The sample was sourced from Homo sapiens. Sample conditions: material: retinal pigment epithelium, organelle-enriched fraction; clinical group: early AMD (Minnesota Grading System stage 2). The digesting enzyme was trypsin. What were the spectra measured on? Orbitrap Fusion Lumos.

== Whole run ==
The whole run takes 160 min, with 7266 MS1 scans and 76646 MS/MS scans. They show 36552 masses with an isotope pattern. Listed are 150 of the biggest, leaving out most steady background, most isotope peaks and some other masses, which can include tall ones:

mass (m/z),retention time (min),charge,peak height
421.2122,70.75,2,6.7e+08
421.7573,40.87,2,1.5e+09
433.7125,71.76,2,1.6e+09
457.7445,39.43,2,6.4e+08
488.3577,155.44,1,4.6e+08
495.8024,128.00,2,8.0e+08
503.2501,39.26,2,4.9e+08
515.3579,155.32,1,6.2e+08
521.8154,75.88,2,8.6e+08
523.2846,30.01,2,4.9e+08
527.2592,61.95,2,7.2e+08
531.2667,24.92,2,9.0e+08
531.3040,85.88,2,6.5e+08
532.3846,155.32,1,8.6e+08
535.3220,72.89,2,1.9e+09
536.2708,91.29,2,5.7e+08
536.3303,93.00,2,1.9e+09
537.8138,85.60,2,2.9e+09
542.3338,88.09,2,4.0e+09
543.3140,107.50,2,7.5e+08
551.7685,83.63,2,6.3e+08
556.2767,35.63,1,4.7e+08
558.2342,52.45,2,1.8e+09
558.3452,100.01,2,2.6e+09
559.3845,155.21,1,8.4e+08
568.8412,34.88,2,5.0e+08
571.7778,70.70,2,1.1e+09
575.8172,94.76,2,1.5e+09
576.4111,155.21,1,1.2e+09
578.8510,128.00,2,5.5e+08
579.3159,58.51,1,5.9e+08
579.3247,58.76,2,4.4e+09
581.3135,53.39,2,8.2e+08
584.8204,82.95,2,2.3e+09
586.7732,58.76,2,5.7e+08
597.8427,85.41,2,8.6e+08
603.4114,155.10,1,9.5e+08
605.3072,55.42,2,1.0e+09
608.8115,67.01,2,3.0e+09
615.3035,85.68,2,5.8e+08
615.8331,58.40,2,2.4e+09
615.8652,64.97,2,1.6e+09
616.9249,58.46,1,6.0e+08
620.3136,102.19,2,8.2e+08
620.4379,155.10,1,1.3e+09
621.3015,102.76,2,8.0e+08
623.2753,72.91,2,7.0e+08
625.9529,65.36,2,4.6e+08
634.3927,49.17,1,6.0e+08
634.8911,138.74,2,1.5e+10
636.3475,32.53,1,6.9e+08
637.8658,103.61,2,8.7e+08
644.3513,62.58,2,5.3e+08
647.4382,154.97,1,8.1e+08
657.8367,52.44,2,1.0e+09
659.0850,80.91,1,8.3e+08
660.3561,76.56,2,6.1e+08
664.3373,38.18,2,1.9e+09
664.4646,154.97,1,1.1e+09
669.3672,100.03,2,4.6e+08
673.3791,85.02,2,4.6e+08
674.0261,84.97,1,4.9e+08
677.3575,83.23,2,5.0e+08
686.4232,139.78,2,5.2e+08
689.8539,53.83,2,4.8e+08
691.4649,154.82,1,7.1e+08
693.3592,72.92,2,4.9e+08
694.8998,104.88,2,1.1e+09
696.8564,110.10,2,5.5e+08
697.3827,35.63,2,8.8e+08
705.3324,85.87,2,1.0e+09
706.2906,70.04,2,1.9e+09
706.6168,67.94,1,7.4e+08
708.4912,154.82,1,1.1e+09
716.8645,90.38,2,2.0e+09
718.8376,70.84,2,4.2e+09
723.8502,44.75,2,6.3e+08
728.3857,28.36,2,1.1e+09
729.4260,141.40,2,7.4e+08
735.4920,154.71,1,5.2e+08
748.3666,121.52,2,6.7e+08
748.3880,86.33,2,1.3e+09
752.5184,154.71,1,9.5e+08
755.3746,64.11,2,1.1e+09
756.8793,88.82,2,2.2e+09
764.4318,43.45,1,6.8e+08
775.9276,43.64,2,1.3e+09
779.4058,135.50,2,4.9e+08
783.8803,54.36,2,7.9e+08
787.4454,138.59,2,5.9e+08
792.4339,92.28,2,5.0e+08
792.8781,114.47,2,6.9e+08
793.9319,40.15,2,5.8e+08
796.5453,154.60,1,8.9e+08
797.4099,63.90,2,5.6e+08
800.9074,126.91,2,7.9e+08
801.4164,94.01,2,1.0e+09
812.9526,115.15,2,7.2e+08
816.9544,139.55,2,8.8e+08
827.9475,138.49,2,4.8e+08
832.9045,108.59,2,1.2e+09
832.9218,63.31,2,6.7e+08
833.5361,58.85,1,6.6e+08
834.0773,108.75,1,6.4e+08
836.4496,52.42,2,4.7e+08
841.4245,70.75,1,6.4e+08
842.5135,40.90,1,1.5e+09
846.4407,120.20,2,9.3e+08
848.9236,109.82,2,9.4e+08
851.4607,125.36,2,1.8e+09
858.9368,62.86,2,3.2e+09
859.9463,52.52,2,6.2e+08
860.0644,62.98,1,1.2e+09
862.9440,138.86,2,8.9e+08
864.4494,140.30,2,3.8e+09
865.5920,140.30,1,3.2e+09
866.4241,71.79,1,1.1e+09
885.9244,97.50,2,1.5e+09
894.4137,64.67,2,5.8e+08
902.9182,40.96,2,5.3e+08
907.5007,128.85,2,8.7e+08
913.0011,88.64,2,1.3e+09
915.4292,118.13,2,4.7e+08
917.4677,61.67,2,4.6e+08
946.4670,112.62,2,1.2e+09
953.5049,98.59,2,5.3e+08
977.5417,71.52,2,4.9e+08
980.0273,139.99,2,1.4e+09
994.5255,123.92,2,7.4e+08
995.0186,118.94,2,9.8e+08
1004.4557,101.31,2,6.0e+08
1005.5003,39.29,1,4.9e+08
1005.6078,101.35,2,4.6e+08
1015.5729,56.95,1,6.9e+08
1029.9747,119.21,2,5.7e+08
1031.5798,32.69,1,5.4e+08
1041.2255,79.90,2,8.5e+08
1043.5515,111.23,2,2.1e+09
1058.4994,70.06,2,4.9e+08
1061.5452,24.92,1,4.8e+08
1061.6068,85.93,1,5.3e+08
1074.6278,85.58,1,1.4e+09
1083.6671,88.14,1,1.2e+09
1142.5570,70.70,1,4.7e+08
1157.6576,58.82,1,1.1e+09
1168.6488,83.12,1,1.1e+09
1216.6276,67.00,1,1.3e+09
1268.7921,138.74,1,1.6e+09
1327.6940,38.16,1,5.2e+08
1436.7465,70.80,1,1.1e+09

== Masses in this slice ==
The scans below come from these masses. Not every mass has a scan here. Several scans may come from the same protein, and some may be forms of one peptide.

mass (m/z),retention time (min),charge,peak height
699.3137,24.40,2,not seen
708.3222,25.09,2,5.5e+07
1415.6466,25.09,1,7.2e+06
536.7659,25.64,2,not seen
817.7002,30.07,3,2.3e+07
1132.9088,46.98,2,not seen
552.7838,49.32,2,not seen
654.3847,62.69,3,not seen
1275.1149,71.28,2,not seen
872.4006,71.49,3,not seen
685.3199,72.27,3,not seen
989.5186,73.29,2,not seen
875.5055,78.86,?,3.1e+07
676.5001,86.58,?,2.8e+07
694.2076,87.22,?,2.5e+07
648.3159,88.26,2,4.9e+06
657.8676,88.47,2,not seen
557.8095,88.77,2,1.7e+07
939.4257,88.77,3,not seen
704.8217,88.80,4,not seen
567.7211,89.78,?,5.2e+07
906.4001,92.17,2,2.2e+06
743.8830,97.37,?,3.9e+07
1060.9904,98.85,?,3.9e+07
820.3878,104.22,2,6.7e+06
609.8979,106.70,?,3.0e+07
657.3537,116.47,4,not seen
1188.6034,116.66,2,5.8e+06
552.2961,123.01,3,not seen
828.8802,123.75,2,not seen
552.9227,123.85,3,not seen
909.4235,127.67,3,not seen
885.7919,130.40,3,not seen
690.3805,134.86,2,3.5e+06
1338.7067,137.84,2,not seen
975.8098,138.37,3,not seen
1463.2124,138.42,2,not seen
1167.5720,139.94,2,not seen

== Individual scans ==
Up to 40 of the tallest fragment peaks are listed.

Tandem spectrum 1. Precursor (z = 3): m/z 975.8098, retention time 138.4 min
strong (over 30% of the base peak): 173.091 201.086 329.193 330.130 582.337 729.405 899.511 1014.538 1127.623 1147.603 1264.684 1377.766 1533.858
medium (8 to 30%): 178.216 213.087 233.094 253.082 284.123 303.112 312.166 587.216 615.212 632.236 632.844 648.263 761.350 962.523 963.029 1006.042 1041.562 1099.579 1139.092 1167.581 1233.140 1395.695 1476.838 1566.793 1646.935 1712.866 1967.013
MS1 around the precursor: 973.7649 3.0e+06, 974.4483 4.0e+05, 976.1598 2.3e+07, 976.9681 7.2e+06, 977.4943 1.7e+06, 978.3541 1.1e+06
Leading candidate: AEEMGNPDASYNLGVLHLDGIFPGVPGR (confidence 99%)
From: Protein sel-1 homolog 3 (SEL1L3, Q68CR1)
Labelled peaks:
| m/z | ion |
|---|---|
| 173.091 | a2 |
| 201.086 | b2 |
| 213.087 | PD internal |
| 284.123 | PDA internal |
| 303.112 | MGN internal |
| 312.166 | y3-NH3 |
| 329.193 | y3 |
| 330.130 | b3 |
| 582.337 | y6 |
| 615.212 | b6-NH3 |
| 632.236 | b6 |
| 632.844 | y12^2+ |
| 648.263 | PDASYN internal |
| 729.405 | y7 |
| 899.511 | y9 |
| 962.523 | y18^2+ |
| 963.029 | y18^2+ iso1 |
| 1006.042 | y19^2+ |
| 1014.538 | y10 |
| 1041.562 | y20^2+ |
| 1127.623 | y11 |
| 1139.092 | y22-NH3^2+ |
| 1147.603 | y22^2+ |
| 1233.140 | y24^2+ |
| 1264.684 | y12 |
| 1377.766 | y13 |
| 1476.838 | y14 |
| 1533.858 | y15 |
| 1646.935 | y16 |

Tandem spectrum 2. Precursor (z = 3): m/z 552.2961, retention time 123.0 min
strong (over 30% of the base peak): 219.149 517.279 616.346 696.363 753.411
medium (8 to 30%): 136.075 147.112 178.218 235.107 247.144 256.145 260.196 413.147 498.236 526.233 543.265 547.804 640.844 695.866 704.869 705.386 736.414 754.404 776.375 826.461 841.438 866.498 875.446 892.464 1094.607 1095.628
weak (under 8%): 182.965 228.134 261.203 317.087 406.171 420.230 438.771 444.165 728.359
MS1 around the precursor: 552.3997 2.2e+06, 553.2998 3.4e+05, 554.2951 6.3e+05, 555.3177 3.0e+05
Leading candidate: FVQWDLLHVPC(cam)LK (confidence 99%)
From: Mannose-P-dolichol utilization defect 1 protein (MPDU1, O75352)
Labelled peaks:
| m/z | ion |
|---|---|
| 147.112 | y1 |
| 219.149 | a2 |
| 228.134 | VQ internal |
| 247.144 | b2 |
| 260.196 | y2 |
| 420.230 | y3 |
| 517.279 | y4 |
| 543.265 | b4-H2O |
| 547.804 | y9^2+ |
| 616.346 | y5 |
| 640.844 | y10^2+ |
| 695.866 | y11-H2O^2+ |
| 696.363 | y11-NH3^2+ |
| 704.869 | y11^2+ |
| 753.411 | y6 |
| 754.404 | y12^2+ |
| 866.498 | y7 |
| 1094.607 | y9 |

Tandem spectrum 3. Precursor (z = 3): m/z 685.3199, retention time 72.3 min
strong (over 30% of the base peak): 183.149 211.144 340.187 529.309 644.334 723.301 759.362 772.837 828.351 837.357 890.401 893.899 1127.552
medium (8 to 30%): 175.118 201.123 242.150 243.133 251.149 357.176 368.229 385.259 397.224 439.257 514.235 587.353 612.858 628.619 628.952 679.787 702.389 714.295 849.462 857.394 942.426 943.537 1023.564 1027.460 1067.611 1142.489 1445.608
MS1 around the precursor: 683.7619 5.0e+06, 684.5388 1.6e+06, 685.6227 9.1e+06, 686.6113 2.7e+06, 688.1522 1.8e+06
Leading candidate: GLPLEVSSEDHMDDGSPIR (confidence 99%)
From: 5-oxoprolinase (OPLAH, O14841)
Labelled peaks:
| m/z | ion |
|---|---|
| 175.118 | y1 |
| 183.149 | LP-CO internal |
| 211.144 | LP internal |
| 243.133 | LE internal |
| 340.187 | PLE internal |
| 368.229 | y3-NH3 |
| 385.259 | y3 |
| 439.257 | PLEV internal |
| 514.235 | y9^2+ |
| 529.309 | y5 |
| 628.619 | y17^3+ |
| 628.952 | y17^3+ iso1 |
| 644.334 | y6 |
| 679.787 | y12^2+ |
| 714.295 | y13-H2O^2+ |
| 723.301 | y13^2+ |
| 759.362 | y7 |
| 772.837 | y14^2+ |
| 828.351 | y15-H2O^2+ |
| 837.357 | y15^2+ |
| 890.401 | y8 |
| 893.899 | y16^2+ |
| 942.426 | y17^2+ |
| 1027.460 | y9 |
| 1142.489 | y10 |
| 1445.608 | y13 |

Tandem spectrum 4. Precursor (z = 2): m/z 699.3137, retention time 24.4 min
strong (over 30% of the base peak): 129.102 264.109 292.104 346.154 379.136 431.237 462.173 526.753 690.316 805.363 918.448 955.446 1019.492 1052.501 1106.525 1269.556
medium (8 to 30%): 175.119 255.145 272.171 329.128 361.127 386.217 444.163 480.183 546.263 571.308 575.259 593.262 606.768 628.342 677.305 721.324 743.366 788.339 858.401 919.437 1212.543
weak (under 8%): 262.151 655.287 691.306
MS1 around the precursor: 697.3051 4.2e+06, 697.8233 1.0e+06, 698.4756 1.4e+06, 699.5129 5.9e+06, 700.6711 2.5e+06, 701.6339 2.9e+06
Leading candidate: D(-h2o)GHSTLQMDGAQR (confidence 85%); else other (confidence 15%)
From: Inward rectifier potassium channel 13 (KCNJ13, O60928)
Labelled peaks:
| m/z | ion |
|---|---|
| 175.119 | y1 |
| 264.109 | a3 |
| 292.104 | b3 |
| 361.127 | b4-H2O |
| 379.136 | b4 |
| 431.237 | y4 |
| 462.173 | b5-H2O |
| 480.183 | b5 |
| 546.263 | y5 |
| 575.259 | b6-H2O |
| 593.262 | b6 |
| 677.305 | y6 |
| 690.316 | precursor-H2O^2+ |
| 721.324 | b7 |
| 788.339 | y7-NH3 |
| 805.363 | y7 |
| 918.448 | y8 |
| 1019.492 | y9 |
| 1106.525 | y10 |

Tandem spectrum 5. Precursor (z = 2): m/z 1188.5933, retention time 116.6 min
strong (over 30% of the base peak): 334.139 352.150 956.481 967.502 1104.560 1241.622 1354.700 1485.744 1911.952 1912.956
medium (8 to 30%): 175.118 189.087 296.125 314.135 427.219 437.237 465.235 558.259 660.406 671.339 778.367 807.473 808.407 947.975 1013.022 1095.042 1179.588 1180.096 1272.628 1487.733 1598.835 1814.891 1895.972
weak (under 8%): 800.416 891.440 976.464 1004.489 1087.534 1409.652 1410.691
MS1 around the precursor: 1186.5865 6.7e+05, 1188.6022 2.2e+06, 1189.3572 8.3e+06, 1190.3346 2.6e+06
Leading candidate: TSYLPSEIMLHHC(cam)FASLLTR (confidence 99%)
From: Inward rectifier potassium channel 13 (KCNJ13, O60928)
Labelled peaks:
| m/z | ion |
|---|---|
| 175.118 | y1 |
| 189.087 | b2 |
| 296.125 | PSE-H2O internal |
| 314.135 | PSE internal |
| 334.139 | b3-H2O |
| 352.150 | b3 |
| 427.219 | LPSE internal |
| 437.237 | a4 |
| 465.235 | b4 |
| 558.259 | PSEIM internal |
| 660.406 | y6 |
| 671.339 | PSEIML internal |
| 778.367 | b7 |
| 807.473 | y7 |
| 891.440 | b8 |
| 947.975 | y16-NH3^2+ |
| 956.481 | y16^2+ |
| 967.502 | y8 |
| 1013.022 | y17^2+ |
| 1087.534 | y9-NH3 |
| 1104.560 | y9 |
| 1179.588 | precursor-H2O^2+ |
| 1180.096 | precursor-H2O^2+ iso1 |
| 1241.622 | y10 |
| 1272.628 | b11 |
| 1354.700 | y11 |
| 1485.744 | y12 |
| 1598.835 | y13 |
| 1814.891 | y15 |
| 1911.952 | y16 |
| 1912.956 | y16 iso1 |

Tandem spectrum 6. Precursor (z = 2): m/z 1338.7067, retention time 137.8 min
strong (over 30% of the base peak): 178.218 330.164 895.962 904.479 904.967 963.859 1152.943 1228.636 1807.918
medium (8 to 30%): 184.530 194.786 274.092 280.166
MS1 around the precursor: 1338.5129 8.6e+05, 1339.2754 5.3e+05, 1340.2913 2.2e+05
Leading candidate: ISELQPSLPPGSLQPLLSC(cam)SLDAPR selected as M+1 (confidence 60%); else other (confidence 40%)
From: Protein FAM98C (FAM98C, Q17RN3), if the peptide is right
Labelled peaks:
| m/z | ion |
|---|---|
| 330.164 | b3 |
| 895.962 | y17-NH3^2+ |
| 904.479 | y17^2+ |
| 1228.636 | y11 |
| 1807.918 | y17 |

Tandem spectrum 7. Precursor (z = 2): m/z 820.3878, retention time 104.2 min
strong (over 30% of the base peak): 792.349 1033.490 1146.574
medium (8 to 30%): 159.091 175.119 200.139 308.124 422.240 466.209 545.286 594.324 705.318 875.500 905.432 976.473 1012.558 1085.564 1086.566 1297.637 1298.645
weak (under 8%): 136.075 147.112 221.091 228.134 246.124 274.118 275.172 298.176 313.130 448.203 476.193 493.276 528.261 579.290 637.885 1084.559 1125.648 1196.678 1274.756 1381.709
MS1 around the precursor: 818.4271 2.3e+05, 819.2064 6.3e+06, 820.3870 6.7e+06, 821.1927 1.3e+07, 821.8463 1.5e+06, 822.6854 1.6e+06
Leading candidate: YGSWLGAISC(cam)PIC(cam)R (confidence 99%)
From: E3 ubiquitin-protein ligase RNF170 (RNF170, Q96K19)
Labelled peaks:
| m/z | ion |
|---|---|
| 136.075 | imm(Y) |
| 159.091 | imm(W) |
| 175.119 | y1 |
| 221.091 | b2 |
| 246.124 | SW-CO internal |
| 274.118 | SW internal |
| 308.124 | b3 |
| 476.193 | b4-H2O |
| 528.261 | y4-NH3 |
| 545.286 | y4 |
| 705.318 | y5 |
| 792.349 | y6 |
| 905.432 | y7 |
| 976.473 | y8 |
| 1033.490 | y9 |
| 1146.574 | y10 |
Probably mixed in: TTIEAIHGLMSQVIK, 2+, precursor 820.95. Ions: y1 147.112, y8 875.500, y9 1012.558, y10 1125.648, y11 1196.678, b13 1381.709

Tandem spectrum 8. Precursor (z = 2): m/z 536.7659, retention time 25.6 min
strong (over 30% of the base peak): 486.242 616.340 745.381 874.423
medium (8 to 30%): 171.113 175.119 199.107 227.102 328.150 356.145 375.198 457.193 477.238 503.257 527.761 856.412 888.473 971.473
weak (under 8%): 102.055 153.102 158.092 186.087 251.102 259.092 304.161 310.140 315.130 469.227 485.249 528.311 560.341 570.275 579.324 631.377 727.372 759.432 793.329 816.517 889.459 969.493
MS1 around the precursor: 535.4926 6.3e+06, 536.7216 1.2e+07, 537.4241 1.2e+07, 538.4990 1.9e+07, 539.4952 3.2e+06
Leading candidate: TPEELQAER (confidence 99%)
From: Liver carboxylesterase 1 (CES1, P23141)
Labelled peaks:
| m/z | ion |
|---|---|
| 102.055 | imm(E) |
| 158.092 | y1-NH3 |
| 171.113 | a2 |
| 175.119 | y1 |
| 199.107 | b2 |
| 227.102 | PE internal |
| 259.092 | EE internal |
| 304.161 | y2 |
| 310.140 | b3-H2O |
| 328.150 | b3 |
| 356.145 | PEE internal |
| 375.198 | y3 |
| 457.193 | b4 |
| 469.227 | PEEL internal |
| 477.238 | y8-H2O^2+ |
| 485.249 | y4-H2O |
| 486.242 | y8^2+ |
| 503.257 | y4 |
| 527.761 | precursor-H2O^2+ |
| 570.275 | b5 |
| 616.340 | y5 |
| 727.372 | y6-H2O |
| 745.381 | y6 |
| 856.412 | y7-H2O |
| 874.423 | y7 |
| 971.473 | y8 |

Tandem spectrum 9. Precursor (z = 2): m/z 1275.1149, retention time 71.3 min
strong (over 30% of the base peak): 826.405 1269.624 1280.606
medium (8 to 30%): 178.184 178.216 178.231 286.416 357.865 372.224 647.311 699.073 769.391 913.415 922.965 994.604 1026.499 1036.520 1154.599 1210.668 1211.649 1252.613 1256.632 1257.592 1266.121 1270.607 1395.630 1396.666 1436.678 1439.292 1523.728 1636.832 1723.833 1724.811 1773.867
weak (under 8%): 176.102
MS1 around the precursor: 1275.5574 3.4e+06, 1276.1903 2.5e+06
Leading candidate: FGSADNIAHLKDPLEDGPPEEAAR (confidence 90%)
From: Transmembrane and coiled-coil domains protein 2 (TMCC2, O75069)
Labelled peaks:
| m/z | ion |
|---|---|
| 769.391 | y7 |
| 826.405 | y8 |
| 913.415 | b9 |
| 922.965 | y17^2+ |
| 1026.499 | b10 |
| 1036.520 | y19^2+ |
| 1154.599 | b11 |
| 1252.613 | b12-NH3 |
| 1266.121 | precursor-H2O^2+ |
| 1269.624 | b12 |
| 1280.606 | y12 |
| 1395.630 | y13 |
| 1523.728 | y14 |
| 1636.832 | y15 |
| 1723.833 | b16 |
| 1773.867 | y16 |

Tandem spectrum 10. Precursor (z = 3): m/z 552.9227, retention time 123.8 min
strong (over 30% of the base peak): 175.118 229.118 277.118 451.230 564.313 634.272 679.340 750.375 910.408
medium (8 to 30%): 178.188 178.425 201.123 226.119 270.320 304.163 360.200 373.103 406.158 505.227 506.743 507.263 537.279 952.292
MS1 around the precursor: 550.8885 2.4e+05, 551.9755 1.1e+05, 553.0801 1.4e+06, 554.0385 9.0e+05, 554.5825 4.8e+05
Leading candidate: VEFEELC(cam)ADLFER (confidence 99%)
From: Hypoxia up-regulated protein 1 (HYOU1, Q9Y4L1)
Labelled peaks:
| m/z | ion |
|---|---|
| 175.118 | y1 |
| 201.123 | a2 |
| 226.119 | y3^2+ |
| 229.118 | b2 |
| 277.118 | EF internal |
| 304.163 | y2 |
| 406.158 | EFE internal |
| 451.230 | y3 |
| 505.227 | b4 |
| 564.313 | y4 |
| 634.272 | b5 |
| 679.340 | y5 |
| 750.375 | y6 |
| 910.408 | y7 |

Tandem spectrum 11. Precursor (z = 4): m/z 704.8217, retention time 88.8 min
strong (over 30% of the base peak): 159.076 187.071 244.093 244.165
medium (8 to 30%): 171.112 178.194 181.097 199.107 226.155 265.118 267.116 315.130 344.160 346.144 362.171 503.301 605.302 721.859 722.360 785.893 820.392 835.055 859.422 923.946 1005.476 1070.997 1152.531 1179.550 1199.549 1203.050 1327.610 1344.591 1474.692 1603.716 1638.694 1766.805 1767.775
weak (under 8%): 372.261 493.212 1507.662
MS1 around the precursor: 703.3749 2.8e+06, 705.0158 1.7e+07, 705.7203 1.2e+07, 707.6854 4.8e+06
Leading candidate: DAGAPTYMYEFQYRPSFSSDMKPK (confidence 99%)
From: Liver carboxylesterase 1 (CES1, P23141)
Labelled peaks:
| m/z | ion |
|---|---|
| 159.076 | a2 |
| 171.112 | PT-CO internal |
| 181.097 | PT-H2O internal |
| 187.071 | b2 |
| 199.107 | PT internal |
| 226.155 | y2-H2O |
| 244.093 | b3 |
| 244.165 | y2 |
| 265.118 | TY internal |
| 315.130 | b4 |
| 344.160 | PTY-H2O internal |
| 362.171 | PTY internal |
| 372.261 | y3 |
| 493.212 | PTYM internal |
| 503.301 | y4 |
| 721.859 | y12^2+ |
| 722.360 | y12^2+ iso1 |
| 785.893 | y13^2+ |
| 859.422 | y14^2+ |
| 923.946 | y15^2+ |
| 1005.476 | y16^2+ |
| 1070.997 | y17^2+ |
| 1152.531 | y18^2+ |
| 1203.050 | y19^2+ |

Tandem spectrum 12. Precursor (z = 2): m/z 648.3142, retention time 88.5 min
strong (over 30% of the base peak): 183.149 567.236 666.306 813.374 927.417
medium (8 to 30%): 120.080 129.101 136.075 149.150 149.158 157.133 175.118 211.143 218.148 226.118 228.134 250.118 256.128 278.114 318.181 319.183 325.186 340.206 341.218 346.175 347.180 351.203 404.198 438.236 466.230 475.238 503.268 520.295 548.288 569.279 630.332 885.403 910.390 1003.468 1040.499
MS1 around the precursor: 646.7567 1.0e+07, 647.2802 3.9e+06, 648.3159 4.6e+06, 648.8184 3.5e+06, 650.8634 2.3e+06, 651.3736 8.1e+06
Leading candidate: TGPLNFVTC(cam)MR (confidence 99%)
From: Ester hydrolase C11orf54 (C11orf54, Q9H0W9)
Labelled peaks:
| m/z | ion |
|---|---|
| 120.080 | imm(F) |
| 175.118 | y1 |
| 183.149 | PL-CO internal |
| 211.143 | PL internal |
| 228.134 | a3 |
| 256.128 | b3 |
| 325.186 | PLN internal |
| 351.203 | b4-H2O |
| 466.230 | b5-NH3 |
| 567.236 | y4 |
| 569.279 | y9^2+ |
| 666.306 | y5 |
| 813.374 | y6 |
| 910.390 | y7-NH3 |
| 927.417 | y7 |
| 1040.499 | y8 |

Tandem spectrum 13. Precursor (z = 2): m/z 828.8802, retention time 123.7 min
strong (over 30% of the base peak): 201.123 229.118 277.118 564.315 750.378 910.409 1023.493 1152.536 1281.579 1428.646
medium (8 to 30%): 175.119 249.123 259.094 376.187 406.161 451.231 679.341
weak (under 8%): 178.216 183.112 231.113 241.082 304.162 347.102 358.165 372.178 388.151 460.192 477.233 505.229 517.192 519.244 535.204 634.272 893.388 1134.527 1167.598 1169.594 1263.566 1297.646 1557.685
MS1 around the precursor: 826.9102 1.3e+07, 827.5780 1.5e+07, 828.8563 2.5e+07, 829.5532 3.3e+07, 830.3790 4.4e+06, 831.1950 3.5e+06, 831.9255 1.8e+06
Same neutral mass as scan 10, at another charge and at about the same time. The peaks in common include scan 10's b5, y1, y2, y3, y4, y5, y6 and y7.
Leading candidate: VEFEELC(cam)ADLFER (confidence 99%)
From: Hypoxia up-regulated protein 1 (HYOU1, Q9Y4L1)
Labelled peaks:
| m/z | ion |
|---|---|
| 175.119 | y1 |
| 201.123 | a2 |
| 229.118 | b2 |
| 241.082 | EE-H2O internal |
| 249.123 | EF-CO internal |
| 259.094 | EE internal |
| 277.118 | EF internal |
| 304.162 | y2 |
| 347.102 | C(cam)AD internal |
| 372.178 | EEL internal |
| 376.187 | b3 |
| 388.151 | EFE-H2O internal |
| 406.161 | EFE internal |
| 451.231 | y3 |
| 477.233 | a4 |
| 505.229 | b4 |
| 519.244 | FEEL internal |
| 535.204 | EFEE internal |
| 564.315 | y4 |
| 634.272 | b5 |
| 679.341 | y5 |
| 750.378 | y6 |
| 893.388 | y7-NH3 |
| 910.409 | y7 |
| 1023.493 | y8 |
| 1134.527 | y9-H2O |
| 1152.536 | y9 |
| 1263.566 | y10-H2O |
| 1281.579 | y10 |
| 1428.646 | y11 |
| 1557.685 | y12 |

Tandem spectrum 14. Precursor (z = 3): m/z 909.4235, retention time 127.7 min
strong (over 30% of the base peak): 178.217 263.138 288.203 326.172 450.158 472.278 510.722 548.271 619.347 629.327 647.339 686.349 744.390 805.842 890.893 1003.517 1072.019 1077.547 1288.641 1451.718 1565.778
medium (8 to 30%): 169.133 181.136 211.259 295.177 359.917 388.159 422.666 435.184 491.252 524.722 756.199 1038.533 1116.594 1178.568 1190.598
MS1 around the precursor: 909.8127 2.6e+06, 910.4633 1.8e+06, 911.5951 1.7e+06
Leading candidate: YSHDFNFHINYGDLGFLGPEDLR (confidence 99%)
From: Hypoxia up-regulated protein 1 (HYOU1, Q9Y4L1)
Labelled peaks:
| m/z | ion |
|---|---|
| 288.203 | y2 |
| 388.159 | b3 |
| 524.722 | b8^2+ |
| 629.327 | y5 |
| 686.349 | y6 |
| 805.842 | b13^2+ |
| 890.893 | b15^2+ |
| 1003.517 | y9 |
| 1116.594 | y10 |
| 1288.641 | y12 |
| 1451.718 | y13 |
| 1565.778 | y14 |

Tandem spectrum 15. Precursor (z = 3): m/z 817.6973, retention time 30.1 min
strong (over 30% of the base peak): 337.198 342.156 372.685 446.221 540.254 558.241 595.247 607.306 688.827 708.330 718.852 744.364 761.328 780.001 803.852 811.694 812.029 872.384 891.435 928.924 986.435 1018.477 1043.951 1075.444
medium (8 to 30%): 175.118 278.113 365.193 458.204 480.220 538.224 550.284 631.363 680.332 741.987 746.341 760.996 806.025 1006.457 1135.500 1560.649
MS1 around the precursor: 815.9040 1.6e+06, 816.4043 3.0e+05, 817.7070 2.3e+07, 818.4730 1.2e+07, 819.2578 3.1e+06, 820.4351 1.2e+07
Leading candidate: no reliable match

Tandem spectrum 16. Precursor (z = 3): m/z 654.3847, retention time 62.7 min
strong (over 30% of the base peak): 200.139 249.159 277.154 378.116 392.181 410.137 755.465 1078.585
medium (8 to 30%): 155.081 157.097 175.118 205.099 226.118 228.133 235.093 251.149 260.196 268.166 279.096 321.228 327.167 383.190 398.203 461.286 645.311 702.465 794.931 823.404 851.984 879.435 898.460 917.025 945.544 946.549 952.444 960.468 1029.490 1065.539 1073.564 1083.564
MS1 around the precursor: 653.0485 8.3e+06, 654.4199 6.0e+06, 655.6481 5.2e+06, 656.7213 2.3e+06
Leading candidate: KPLHLISSSDKPGLDLLK (confidence 90%)
From: Intermembrane lipid transfer protein VPS13C (VPS13C, Q709C8)
Labelled peaks:
| m/z | ion |
|---|---|
| 260.196 | y2 |
| 268.166 | PGL internal |
| 321.228 | b3-H2O |
| 383.190 | PGLD internal |
| 398.203 | DKPG internal |
| 461.286 | PLHL internal |
| 702.465 | b6 |
| 755.465 | y7 |
| 794.931 | b15^2+ |
| 917.025 | y17^2+ |
| 945.544 | b9-H2O |
| 946.549 | b9-H2O iso1 |
| 1078.585 | b10 |

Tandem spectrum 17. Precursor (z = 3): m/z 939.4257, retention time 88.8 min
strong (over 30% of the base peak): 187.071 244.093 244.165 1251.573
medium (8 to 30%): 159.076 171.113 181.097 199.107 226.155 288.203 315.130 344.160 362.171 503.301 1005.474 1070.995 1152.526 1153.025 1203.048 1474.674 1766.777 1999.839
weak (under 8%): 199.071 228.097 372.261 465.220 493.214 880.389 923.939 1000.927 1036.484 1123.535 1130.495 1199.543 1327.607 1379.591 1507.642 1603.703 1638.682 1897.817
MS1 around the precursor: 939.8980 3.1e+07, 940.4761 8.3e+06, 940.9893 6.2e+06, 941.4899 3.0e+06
The same neutral mass as scan 11, at another charge and at about the same time. Recurring here: that scan's y2, y3, y4, y15^2+, y16^2+, y17^2+, y18^2+ and y19^2+.
Leading candidate: DAGAPTYMYEFQYRPSFSSDMKPK (confidence 99%)
From: Liver carboxylesterase 1 (CES1, P23141)
Labelled peaks:
| m/z | ion |
|---|---|
| 159.076 | a2 |
| 171.113 | PT-CO internal |
| 181.097 | PT-H2O internal |
| 187.071 | b2 |
| 199.107 | PT internal |
| 226.155 | y2-H2O |
| 244.093 | b3 |
| 244.165 | y2 |
| 315.130 | b4 |
| 344.160 | PTY-H2O internal |
| 362.171 | PTY internal |
| 372.261 | y3 |
| 493.214 | PTYM internal |
| 503.301 | y4 |
| 923.939 | y15^2+ |
| 1005.474 | y16^2+ |
| 1070.995 | y17^2+ |
| 1123.535 | y10 |
| 1152.526 | y18^2+ |
| 1153.025 | y18^2+ iso1 |
| 1203.048 | y19^2+ |
| 1251.573 | y20^2+ |

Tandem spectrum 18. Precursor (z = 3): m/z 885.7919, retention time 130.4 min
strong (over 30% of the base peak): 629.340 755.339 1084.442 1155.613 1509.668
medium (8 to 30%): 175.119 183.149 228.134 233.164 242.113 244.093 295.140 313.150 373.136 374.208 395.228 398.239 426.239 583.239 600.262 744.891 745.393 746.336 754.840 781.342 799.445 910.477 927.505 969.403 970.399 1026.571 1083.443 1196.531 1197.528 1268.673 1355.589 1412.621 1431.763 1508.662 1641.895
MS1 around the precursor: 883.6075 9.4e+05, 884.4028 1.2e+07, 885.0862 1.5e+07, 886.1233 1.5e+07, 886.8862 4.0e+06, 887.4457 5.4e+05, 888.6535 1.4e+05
Leading candidate: INNEEIVSDPIYIEVQGLPHFTK (confidence 90%)
From: Tyrosine-protein kinase Mer (MERTK, Q12866)
Labelled peaks:
| m/z | ion |
|---|---|
| 228.134 | b2 |
| 373.136 | NEE internal |
| 374.208 | PIY internal |
| 395.228 | y3 |
| 398.239 | VQGL internal |
| 583.239 | b5-NH3 |
| 600.262 | b5 |
| 629.340 | y5 |
| 799.445 | y7 |
| 910.477 | y8-NH3 |
| 927.505 | y8 |
| 1026.571 | y9 |
| 1155.613 | y10 |
| 1431.763 | y12 |
| 1641.895 | y14 |

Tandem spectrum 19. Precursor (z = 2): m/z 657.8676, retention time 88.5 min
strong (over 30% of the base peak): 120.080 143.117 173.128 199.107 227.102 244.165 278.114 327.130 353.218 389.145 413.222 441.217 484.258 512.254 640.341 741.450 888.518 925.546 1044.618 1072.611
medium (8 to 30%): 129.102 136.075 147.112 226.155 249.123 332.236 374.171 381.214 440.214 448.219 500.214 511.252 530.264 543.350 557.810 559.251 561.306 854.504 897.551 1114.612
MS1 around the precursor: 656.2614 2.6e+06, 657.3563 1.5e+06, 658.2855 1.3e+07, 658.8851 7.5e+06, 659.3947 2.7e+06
Leading candidate: TVPEFPTPLVSK (confidence 90%)
From: Inward rectifier potassium channel 13 (KCNJ13, O60928)
Labelled peaks:
| m/z | ion |
|---|---|
| 120.080 | imm(F) |
| 129.102 | y1-H2O |
| 147.112 | y1 |
| 173.128 | a2 |
| 374.171 | PEF internal |
| 543.350 | y5 |
| 557.810 | y10^2+ |
| 741.450 | y7 |
| 888.518 | y8 |
| 1114.612 | y10 |

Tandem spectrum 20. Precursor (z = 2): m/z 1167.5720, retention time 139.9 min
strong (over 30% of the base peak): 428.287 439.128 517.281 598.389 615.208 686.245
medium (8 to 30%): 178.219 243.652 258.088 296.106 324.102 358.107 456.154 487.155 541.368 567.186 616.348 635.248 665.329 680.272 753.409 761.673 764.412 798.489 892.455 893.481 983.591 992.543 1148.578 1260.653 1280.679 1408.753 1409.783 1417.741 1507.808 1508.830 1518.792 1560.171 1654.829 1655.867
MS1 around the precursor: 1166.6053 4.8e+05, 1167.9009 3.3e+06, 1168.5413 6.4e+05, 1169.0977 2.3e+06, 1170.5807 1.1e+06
Relative to scan 2, the neutral mass is about 679.26 Da heavier. Recurring here: that scan's y4, y5 and y6.
Leading candidate: C(cam)YDQLFVQWDLLHVPC(cam)LK (confidence 99%)
From: Mannose-P-dolichol utilization defect 1 protein (MPDU1, O75352)
Labelled peaks:
| m/z | ion |
|---|---|
| 296.106 | a2 |
| 324.102 | b2 |
| 439.128 | b3 |
| 517.281 | y4 |
| 567.186 | b4 |
| 616.348 | y5 |
| 680.272 | b5 |
| 753.409 | y6 |
| 1280.679 | y10 |
| 1408.753 | y11 |
| 1507.808 | y12 |

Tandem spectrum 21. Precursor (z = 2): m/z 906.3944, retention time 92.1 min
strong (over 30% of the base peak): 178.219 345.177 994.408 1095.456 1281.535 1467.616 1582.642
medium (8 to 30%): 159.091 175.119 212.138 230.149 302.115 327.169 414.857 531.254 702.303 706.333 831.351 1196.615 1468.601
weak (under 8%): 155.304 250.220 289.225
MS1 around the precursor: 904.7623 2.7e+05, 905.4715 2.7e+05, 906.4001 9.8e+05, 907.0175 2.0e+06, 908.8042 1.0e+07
Leading candidate: TKDWWTYEFC(cam)YGR (confidence 99%)
From: Protein OS-9 (OS9, Q13438)
Labelled peaks:
| m/z | ion |
|---|---|
| 159.091 | imm(W) |
| 175.119 | y1 |
| 212.138 | b2-H2O |
| 230.149 | b2 |
| 302.115 | DW internal |
| 327.169 | b3-H2O |
| 345.177 | b3 |
| 531.254 | b4 |
| 702.303 | y5 |
| 831.351 | y6 |
| 994.408 | y7 |
| 1095.456 | y8 |
| 1281.535 | y9 |
| 1467.616 | y10 |
| 1582.642 | y11 |

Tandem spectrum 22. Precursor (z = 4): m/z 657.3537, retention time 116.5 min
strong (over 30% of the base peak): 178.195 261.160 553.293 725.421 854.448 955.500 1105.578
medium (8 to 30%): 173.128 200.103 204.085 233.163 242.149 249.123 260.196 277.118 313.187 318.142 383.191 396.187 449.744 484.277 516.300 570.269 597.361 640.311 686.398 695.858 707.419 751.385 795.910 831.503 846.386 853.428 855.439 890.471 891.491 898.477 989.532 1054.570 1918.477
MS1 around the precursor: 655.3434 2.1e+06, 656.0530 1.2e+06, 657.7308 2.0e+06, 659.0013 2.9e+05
Leading candidate: QLEILQLAQAQGLDPPTHHFELK (confidence 90%)
From: Coiled-coil and C2 domain-containing protein 1B (CC2D1B, Q5T0F9)
Labelled peaks:
| m/z | ion |
|---|---|
| 242.149 | b2 |
| 260.196 | y2 |
| 313.187 | QLA internal |
| 383.191 | GLDP internal |
| 484.277 | b4 |
| 553.293 | y9^2+ |
| 597.361 | b5 |
| 695.858 | y12^2+ |
| 725.421 | b6 |
| 1105.578 | y9 |
Probably mixed in: FLVGPDGIPIMR, 2+, precursor 657.86. Ions: b2 261.160, y4 516.300, y6 686.398, y8 898.477, y9 955.500, y10 1054.570

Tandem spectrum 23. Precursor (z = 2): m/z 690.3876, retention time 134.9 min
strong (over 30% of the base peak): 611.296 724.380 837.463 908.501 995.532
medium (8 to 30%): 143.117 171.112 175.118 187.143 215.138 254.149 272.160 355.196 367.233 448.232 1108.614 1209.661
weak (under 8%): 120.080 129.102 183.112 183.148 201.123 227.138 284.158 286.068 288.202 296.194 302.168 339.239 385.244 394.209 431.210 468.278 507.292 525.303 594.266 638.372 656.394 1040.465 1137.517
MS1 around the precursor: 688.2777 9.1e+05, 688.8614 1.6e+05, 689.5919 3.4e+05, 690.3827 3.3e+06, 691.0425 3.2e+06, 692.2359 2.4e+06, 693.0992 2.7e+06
Leading candidate: AVTLSALIYC(cam)LR (confidence 99%)
From: 5-oxoprolinase (OPLAH, O14841)
Labelled peaks:
| m/z | ion |
|---|---|
| 143.117 | a2 |
| 171.112 | b2 |
| 175.118 | y1 |
| 183.112 | VT-H2O internal |
| 187.143 | TL-CO internal |
| 201.123 | VT internal |
| 215.138 | TL internal |
| 254.149 | b3-H2O |
| 272.160 | b3 |
| 284.158 | TLS-H2O internal |
| 288.202 | y2 |
| 302.168 | TLS internal |
| 367.233 | b4-H2O |
| 385.244 | b4 |
| 431.210 | y3-NH3 |
| 448.232 | y3 |
| 525.303 | b6-H2O |
| 594.266 | y4-NH3 |
| 611.296 | y4 |
| 656.394 | b7 |
| 724.380 | y5 |
| 837.463 | y6 |
| 908.501 | y7 |
| 995.532 | y8 |
| 1108.614 | y9 |
| 1209.661 | y10 |

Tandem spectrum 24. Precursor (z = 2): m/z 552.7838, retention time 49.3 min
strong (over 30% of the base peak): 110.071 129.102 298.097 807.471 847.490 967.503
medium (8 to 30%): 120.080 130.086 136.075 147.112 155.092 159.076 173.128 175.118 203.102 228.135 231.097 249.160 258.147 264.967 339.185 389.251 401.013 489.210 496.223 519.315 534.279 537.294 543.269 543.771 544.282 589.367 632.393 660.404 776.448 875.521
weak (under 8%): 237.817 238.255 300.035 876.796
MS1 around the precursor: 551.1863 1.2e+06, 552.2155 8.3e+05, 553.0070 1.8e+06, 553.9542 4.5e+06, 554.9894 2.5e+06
Relative to scan 5, this peptide measures about 1271.62 Da lighter. Shared peaks include that scan's y1, y6, y7 and y8.
Leading candidate: HC(cam)FASLLTR (confidence 99%)
From: Inward rectifier potassium channel 13 (KCNJ13, O60928)
Labelled peaks:
| m/z | ion |
|---|---|
| 110.071 | imm(H) |
| 120.080 | imm(F) |
| 159.076 | AS internal |
| 175.118 | y1 |
| 298.097 | b2 |
| 389.251 | y3 |
| 589.367 | y5 |
| 660.404 | y6 |
| 807.471 | y7 |
| 967.503 | y8 |

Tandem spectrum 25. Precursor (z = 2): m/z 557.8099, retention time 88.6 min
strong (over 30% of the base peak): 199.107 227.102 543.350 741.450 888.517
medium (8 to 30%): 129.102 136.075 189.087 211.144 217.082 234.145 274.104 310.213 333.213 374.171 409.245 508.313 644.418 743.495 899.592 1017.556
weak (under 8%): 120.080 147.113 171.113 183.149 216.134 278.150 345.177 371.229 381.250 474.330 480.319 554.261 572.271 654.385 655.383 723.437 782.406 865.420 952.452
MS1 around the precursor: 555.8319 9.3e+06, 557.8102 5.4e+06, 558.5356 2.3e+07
Against scan 19, the neutral mass is about 200.12 Da lighter. The peaks in common include scan 19's y1, y5, y7 and y8.
Leading candidate: PEFPTPLVSK (confidence 99%)
From: Inward rectifier potassium channel 13 (KCNJ13, O60928)
Labelled peaks:
| m/z | ion |
|---|---|
| 120.080 | imm(F) |
| 129.102 | y1-H2O |
| 147.113 | y1 |
| 183.149 | PL-CO internal |
| 199.107 | a2 |
| 211.144 | PL internal |
| 216.134 | y2-H2O |
| 227.102 | b2 |
| 234.145 | y2 |
| 310.213 | PLV internal |
| 333.213 | y3 |
| 371.229 | y7^2+ |
| 374.171 | b3 |
| 409.245 | PTPL internal |
| 508.313 | PTPLV internal |
| 543.350 | y5 |
| 554.261 | b5-H2O |
| 572.271 | b5 |
| 723.437 | y7-H2O |
| 741.450 | y7 |
| 782.406 | b7 |
| 888.517 | y8 |
| 1017.556 | y9 |

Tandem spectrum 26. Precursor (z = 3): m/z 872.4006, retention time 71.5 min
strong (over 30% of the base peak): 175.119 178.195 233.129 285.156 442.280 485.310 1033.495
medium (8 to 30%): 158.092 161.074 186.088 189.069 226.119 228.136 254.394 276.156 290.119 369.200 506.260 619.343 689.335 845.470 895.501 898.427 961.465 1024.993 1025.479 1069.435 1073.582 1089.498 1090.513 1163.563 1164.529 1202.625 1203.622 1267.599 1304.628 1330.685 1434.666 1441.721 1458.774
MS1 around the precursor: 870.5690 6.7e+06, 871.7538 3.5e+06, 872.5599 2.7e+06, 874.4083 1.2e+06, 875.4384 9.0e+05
Leading candidate: GMTPYPGVQNHEMYDYLLHGHR (confidence 90%)
From: Tyrosine-protein kinase Mer (MERTK, Q12866)
Labelled peaks:
| m/z | ion |
|---|---|
| 158.092 | y1-NH3 |
| 161.074 | a2 |
| 175.119 | y1 |
| 189.069 | b2 |
| 290.119 | b3 |
| 369.200 | y3 |
| 506.260 | y4 |
| 619.343 | y5 |
| 895.501 | y7 |
| 1024.993 | y17-NH3^2+ |
| 1033.495 | y17^2+ |
| 1163.563 | y19^2+ |
| 1164.529 | b11-H2O |
| 1304.628 | y10 |
Probably mixed in: NAVQQEDLFQQPGLR, 2+, precursor 871.94. Ions: b2 186.088, b3 285.156, y4 442.280, y7 845.470, b8 898.427, y9 1073.582, y10 1202.625, y11 1330.685

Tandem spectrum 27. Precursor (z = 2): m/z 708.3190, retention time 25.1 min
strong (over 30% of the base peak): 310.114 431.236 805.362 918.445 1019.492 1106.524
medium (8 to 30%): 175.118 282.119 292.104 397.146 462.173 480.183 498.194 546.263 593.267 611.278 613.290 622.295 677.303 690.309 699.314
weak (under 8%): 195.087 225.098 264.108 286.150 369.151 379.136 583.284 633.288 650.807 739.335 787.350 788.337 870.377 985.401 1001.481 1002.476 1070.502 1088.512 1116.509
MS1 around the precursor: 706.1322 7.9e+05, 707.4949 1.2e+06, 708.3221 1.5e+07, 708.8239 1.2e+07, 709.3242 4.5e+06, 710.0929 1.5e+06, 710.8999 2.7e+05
Compared with scan 4, the neutral mass is about 18.01 Da heavier. Recurring here: that scan's y1, y4, y5, y6, y7, y8, y9 and y10. Shifted by that mass: that scan's b3 to 310.114, b4 to 397.146, b5 to 498.194, b6 to 611.278, b7 to 739.335.
Leading candidate: DGHSTLQMDGAQR (confidence 99%)
From: Inward rectifier potassium channel 13 (KCNJ13, O60928)
Labelled peaks:
| m/z | ion |
|---|---|
| 175.118 | y1 |
| 195.087 | GH internal |
| 225.098 | HS internal |
| 282.119 | a3 |
| 286.150 | y2-NH3 |
| 292.104 | b3-H2O |
| 310.114 | b3 |
| 369.151 | a4 |
| 379.136 | b4-H2O |
| 397.146 | b4 |
| 431.236 | y4 |
| 480.183 | b5-H2O |
| 498.194 | b5 |
| 546.263 | y5 |
| 583.284 | a6 |
| 593.267 | b6-H2O |
| 611.278 | b6 |
| 613.290 | y11-H2O^2+ |
| 622.295 | y11^2+ |
| 650.807 | y12^2+ |
| 677.303 | y6 |
| 699.314 | precursor-H2O^2+ |
| 739.335 | b7 |
| 787.350 | y7-H2O |
| 788.337 | y7-NH3 |
| 805.362 | y7 |
| 870.377 | b8 |
| 918.445 | y8 |
| 985.401 | b9 |
| 1001.481 | y9-H2O |
| 1002.476 | y9-H2O iso1 |
| 1019.492 | y9 |
| 1088.512 | y10-H2O |
| 1106.524 | y10 |

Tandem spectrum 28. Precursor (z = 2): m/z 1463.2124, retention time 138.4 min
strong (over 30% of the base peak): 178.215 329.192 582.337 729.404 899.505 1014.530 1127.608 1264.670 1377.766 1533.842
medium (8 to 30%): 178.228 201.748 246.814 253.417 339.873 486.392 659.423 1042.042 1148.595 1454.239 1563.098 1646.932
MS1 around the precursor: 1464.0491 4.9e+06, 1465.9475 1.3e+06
Same neutral mass as scan 1, at another charge and at about the same time. Recurring here: scan 1's y7, y9, y10, y11, y12, y13, y15 and y16.
Leading candidate: AEEMGNPDASYNLGVLHLDGIFPGVPGR (confidence 90%)
From: Protein sel-1 homolog 3 (SEL1L3, Q68CR1)
Labelled peaks:
| m/z | ion |
|---|---|
| 329.192 | y3 |
| 582.337 | y6 |
| 729.404 | y7 |
| 899.505 | y9 |
| 1014.530 | y10 |
| 1127.608 | y11 |
| 1264.670 | y12 |
| 1377.766 | y13 |
| 1533.842 | y15 |
| 1646.932 | y16 |

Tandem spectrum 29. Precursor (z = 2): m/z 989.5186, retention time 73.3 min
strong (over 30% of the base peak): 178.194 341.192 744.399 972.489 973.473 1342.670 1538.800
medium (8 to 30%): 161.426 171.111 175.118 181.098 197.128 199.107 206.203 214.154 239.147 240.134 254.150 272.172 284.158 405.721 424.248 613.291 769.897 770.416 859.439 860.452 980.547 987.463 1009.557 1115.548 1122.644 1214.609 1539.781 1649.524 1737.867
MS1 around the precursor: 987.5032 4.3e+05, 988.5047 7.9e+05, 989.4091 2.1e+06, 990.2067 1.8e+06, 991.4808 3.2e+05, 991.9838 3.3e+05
Leading candidate: QLPTPVGAVQQDPALSSNR (confidence 90%)
From: Casein kinase I isoform gamma-3 (CSNK1G3, Q9Y6M4)
Labelled peaks:
| m/z | ion |
|---|---|
| 175.118 | y1 |
| 214.154 | a2 |
| 254.150 | PVG internal |
| 744.399 | y7 |
| 769.897 | y15^2+ |
| 859.439 | y8 |
| 1115.548 | y10 |
| 1214.609 | y11 |
| 1342.670 | y13 |
| 1538.800 | y15 |

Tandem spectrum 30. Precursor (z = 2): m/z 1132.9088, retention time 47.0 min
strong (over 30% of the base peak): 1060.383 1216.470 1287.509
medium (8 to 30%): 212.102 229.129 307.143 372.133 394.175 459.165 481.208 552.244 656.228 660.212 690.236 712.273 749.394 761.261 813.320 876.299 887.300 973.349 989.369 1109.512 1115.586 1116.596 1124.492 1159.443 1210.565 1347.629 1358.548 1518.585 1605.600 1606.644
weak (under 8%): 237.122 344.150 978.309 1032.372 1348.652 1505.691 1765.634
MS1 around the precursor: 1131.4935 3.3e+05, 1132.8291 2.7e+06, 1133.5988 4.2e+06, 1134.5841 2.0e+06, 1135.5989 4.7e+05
Leading candidate: (ac)-MDPNC(cam)SC(cam)AAGVSC(cam)TC(cam)ASSC(cam)K (confidence 99%)
From: a variant or close relative of Metallothionein-1E (MT1E, P04732)
Labelled peaks:
| m/z | ion |
|---|---|
| 212.102 | PN internal |
| 307.143 | y2 |
| 372.133 | PNC(cam) internal |
| 394.175 | y3 |
| 459.165 | PNC(cam)S internal |
| 481.208 | y4 |
| 552.244 | y5 |
| 660.212 | b5 |
| 690.236 | PNC(cam)SC(cam)A internal |
| 712.273 | y6 |
| 813.320 | y7 |
| 973.349 | y8 |
| 978.309 | b8 |
| 1060.383 | y9 |
| 1159.443 | y10 |
| 1216.470 | y11 |
| 1287.509 | y12 |
| 1358.548 | y13 |
| 1518.585 | y14 |
| 1605.600 | y15 |
| 1765.634 | y16 |

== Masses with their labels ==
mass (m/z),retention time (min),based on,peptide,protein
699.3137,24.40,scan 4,D(-h2o)GHSTLQMDGAQR,KCNJ13
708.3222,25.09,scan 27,DGHSTLQMDGAQR,KCNJ13
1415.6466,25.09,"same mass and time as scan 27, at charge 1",DGHSTLQMDGAQR,KCNJ13
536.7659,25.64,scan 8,TPEELQAER,CES1
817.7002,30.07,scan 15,unknown,-
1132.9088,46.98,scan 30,(ac)-MDPNC(cam)SC(cam)AAGVSC(cam)TC(cam)ASSC(cam)K,a variant or close relative of MT1E
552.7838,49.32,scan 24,HC(cam)FASLLTR,KCNJ13
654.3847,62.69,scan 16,KPLHLISSSDKPGLDLLK,VPS13C
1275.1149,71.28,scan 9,FGSADNIAHLKDPLEDGPPEEAAR,TMCC2
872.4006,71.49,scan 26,GMTPYPGVQNHEMYDYLLHGHR,MERTK
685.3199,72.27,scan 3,GLPLEVSSEDHMDDGSPIR,OPLAH
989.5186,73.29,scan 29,QLPTPVGAVQQDPALSSNR,CSNK1G3
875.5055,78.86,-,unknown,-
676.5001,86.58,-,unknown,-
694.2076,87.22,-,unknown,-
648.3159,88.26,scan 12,TGPLNFVTC(cam)MR,C11orf54
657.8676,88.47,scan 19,TVPEFPTPLVSK,KCNJ13
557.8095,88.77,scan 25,PEFPTPLVSK,KCNJ13
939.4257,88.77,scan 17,DAGAPTYMYEFQYRPSFSSDMKPK,CES1
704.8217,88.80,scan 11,DAGAPTYMYEFQYRPSFSSDMKPK,CES1
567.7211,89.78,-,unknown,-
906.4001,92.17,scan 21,TKDWWTYEFC(cam)YGR,OS9
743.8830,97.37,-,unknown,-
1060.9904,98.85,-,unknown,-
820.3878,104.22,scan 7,YGSWLGAISC(cam)PIC(cam)R,RNF170
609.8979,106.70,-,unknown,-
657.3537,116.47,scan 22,QLEILQLAQAQGLDPPTHHFELK,CC2D1B
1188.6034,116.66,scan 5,TSYLPSEIMLHHC(cam)FASLLTR,KCNJ13
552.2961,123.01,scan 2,FVQWDLLHVPC(cam)LK,MPDU1
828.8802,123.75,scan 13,VEFEELC(cam)ADLFER,HYOU1
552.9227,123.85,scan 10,VEFEELC(cam)ADLFER,HYOU1
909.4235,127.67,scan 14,YSHDFNFHINYGDLGFLGPEDLR,HYOU1
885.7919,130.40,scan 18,INNEEIVSDPIYIEVQGLPHFTK,MERTK
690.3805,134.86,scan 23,AVTLSALIYC(cam)LR,OPLAH
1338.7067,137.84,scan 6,ISELQPSLPPGSLQPLLSC(cam)SLDAPR selected as M+1 (uncertain),"FAM98C, if the peptide is right"
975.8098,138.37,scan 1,AEEMGNPDASYNLGVLHLDGIFPGVPGR,SEL1L3
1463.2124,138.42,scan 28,AEEMGNPDASYNLGVLHLDGIFPGVPGR,SEL1L3
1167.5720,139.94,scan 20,C(cam)YDQLFVQWDLLHVPC(cam)LK,MPDU1

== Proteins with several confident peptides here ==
- Scans 2 and 20: 2 peptides of Mannose-P-dolichol utilization defect 1 protein (MPDU1, O75352). These scans cover residues 22-39 of its 247 residues.
- Scans 3 and 23: 2 peptides of 5-oxoprolinase (OPLAH, O14841). These scans cover residues 979-997 and 1029-1040 of its 1288 residues.
- Scans 4, 5, 19, 24, 25 and 27: 5 peptides of Inward rectifier potassium channel 13 (KCNJ13, O60928). These scans cover residues 24-36, 286-305 and 321-332 of its 360 residues.
- Scans 8, 11 and 17: 2 peptides of Liver carboxylesterase 1 (CES1, P23141). These scans cover residues 331-339 and 439-462 of its 567 residues.
- Scans 10, 13 and 14: 2 peptides of Hypoxia up-regulated protein 1 (HYOU1, Q9Y4L1). These scans cover residues 346-358 and 487-509 of its 999 residues.
- Scans 18 and 26: 2 peptides of Tyrosine-protein kinase Mer (MERTK, Q12866). These scans cover residues 179-201 and 797-818 of its 999 residues.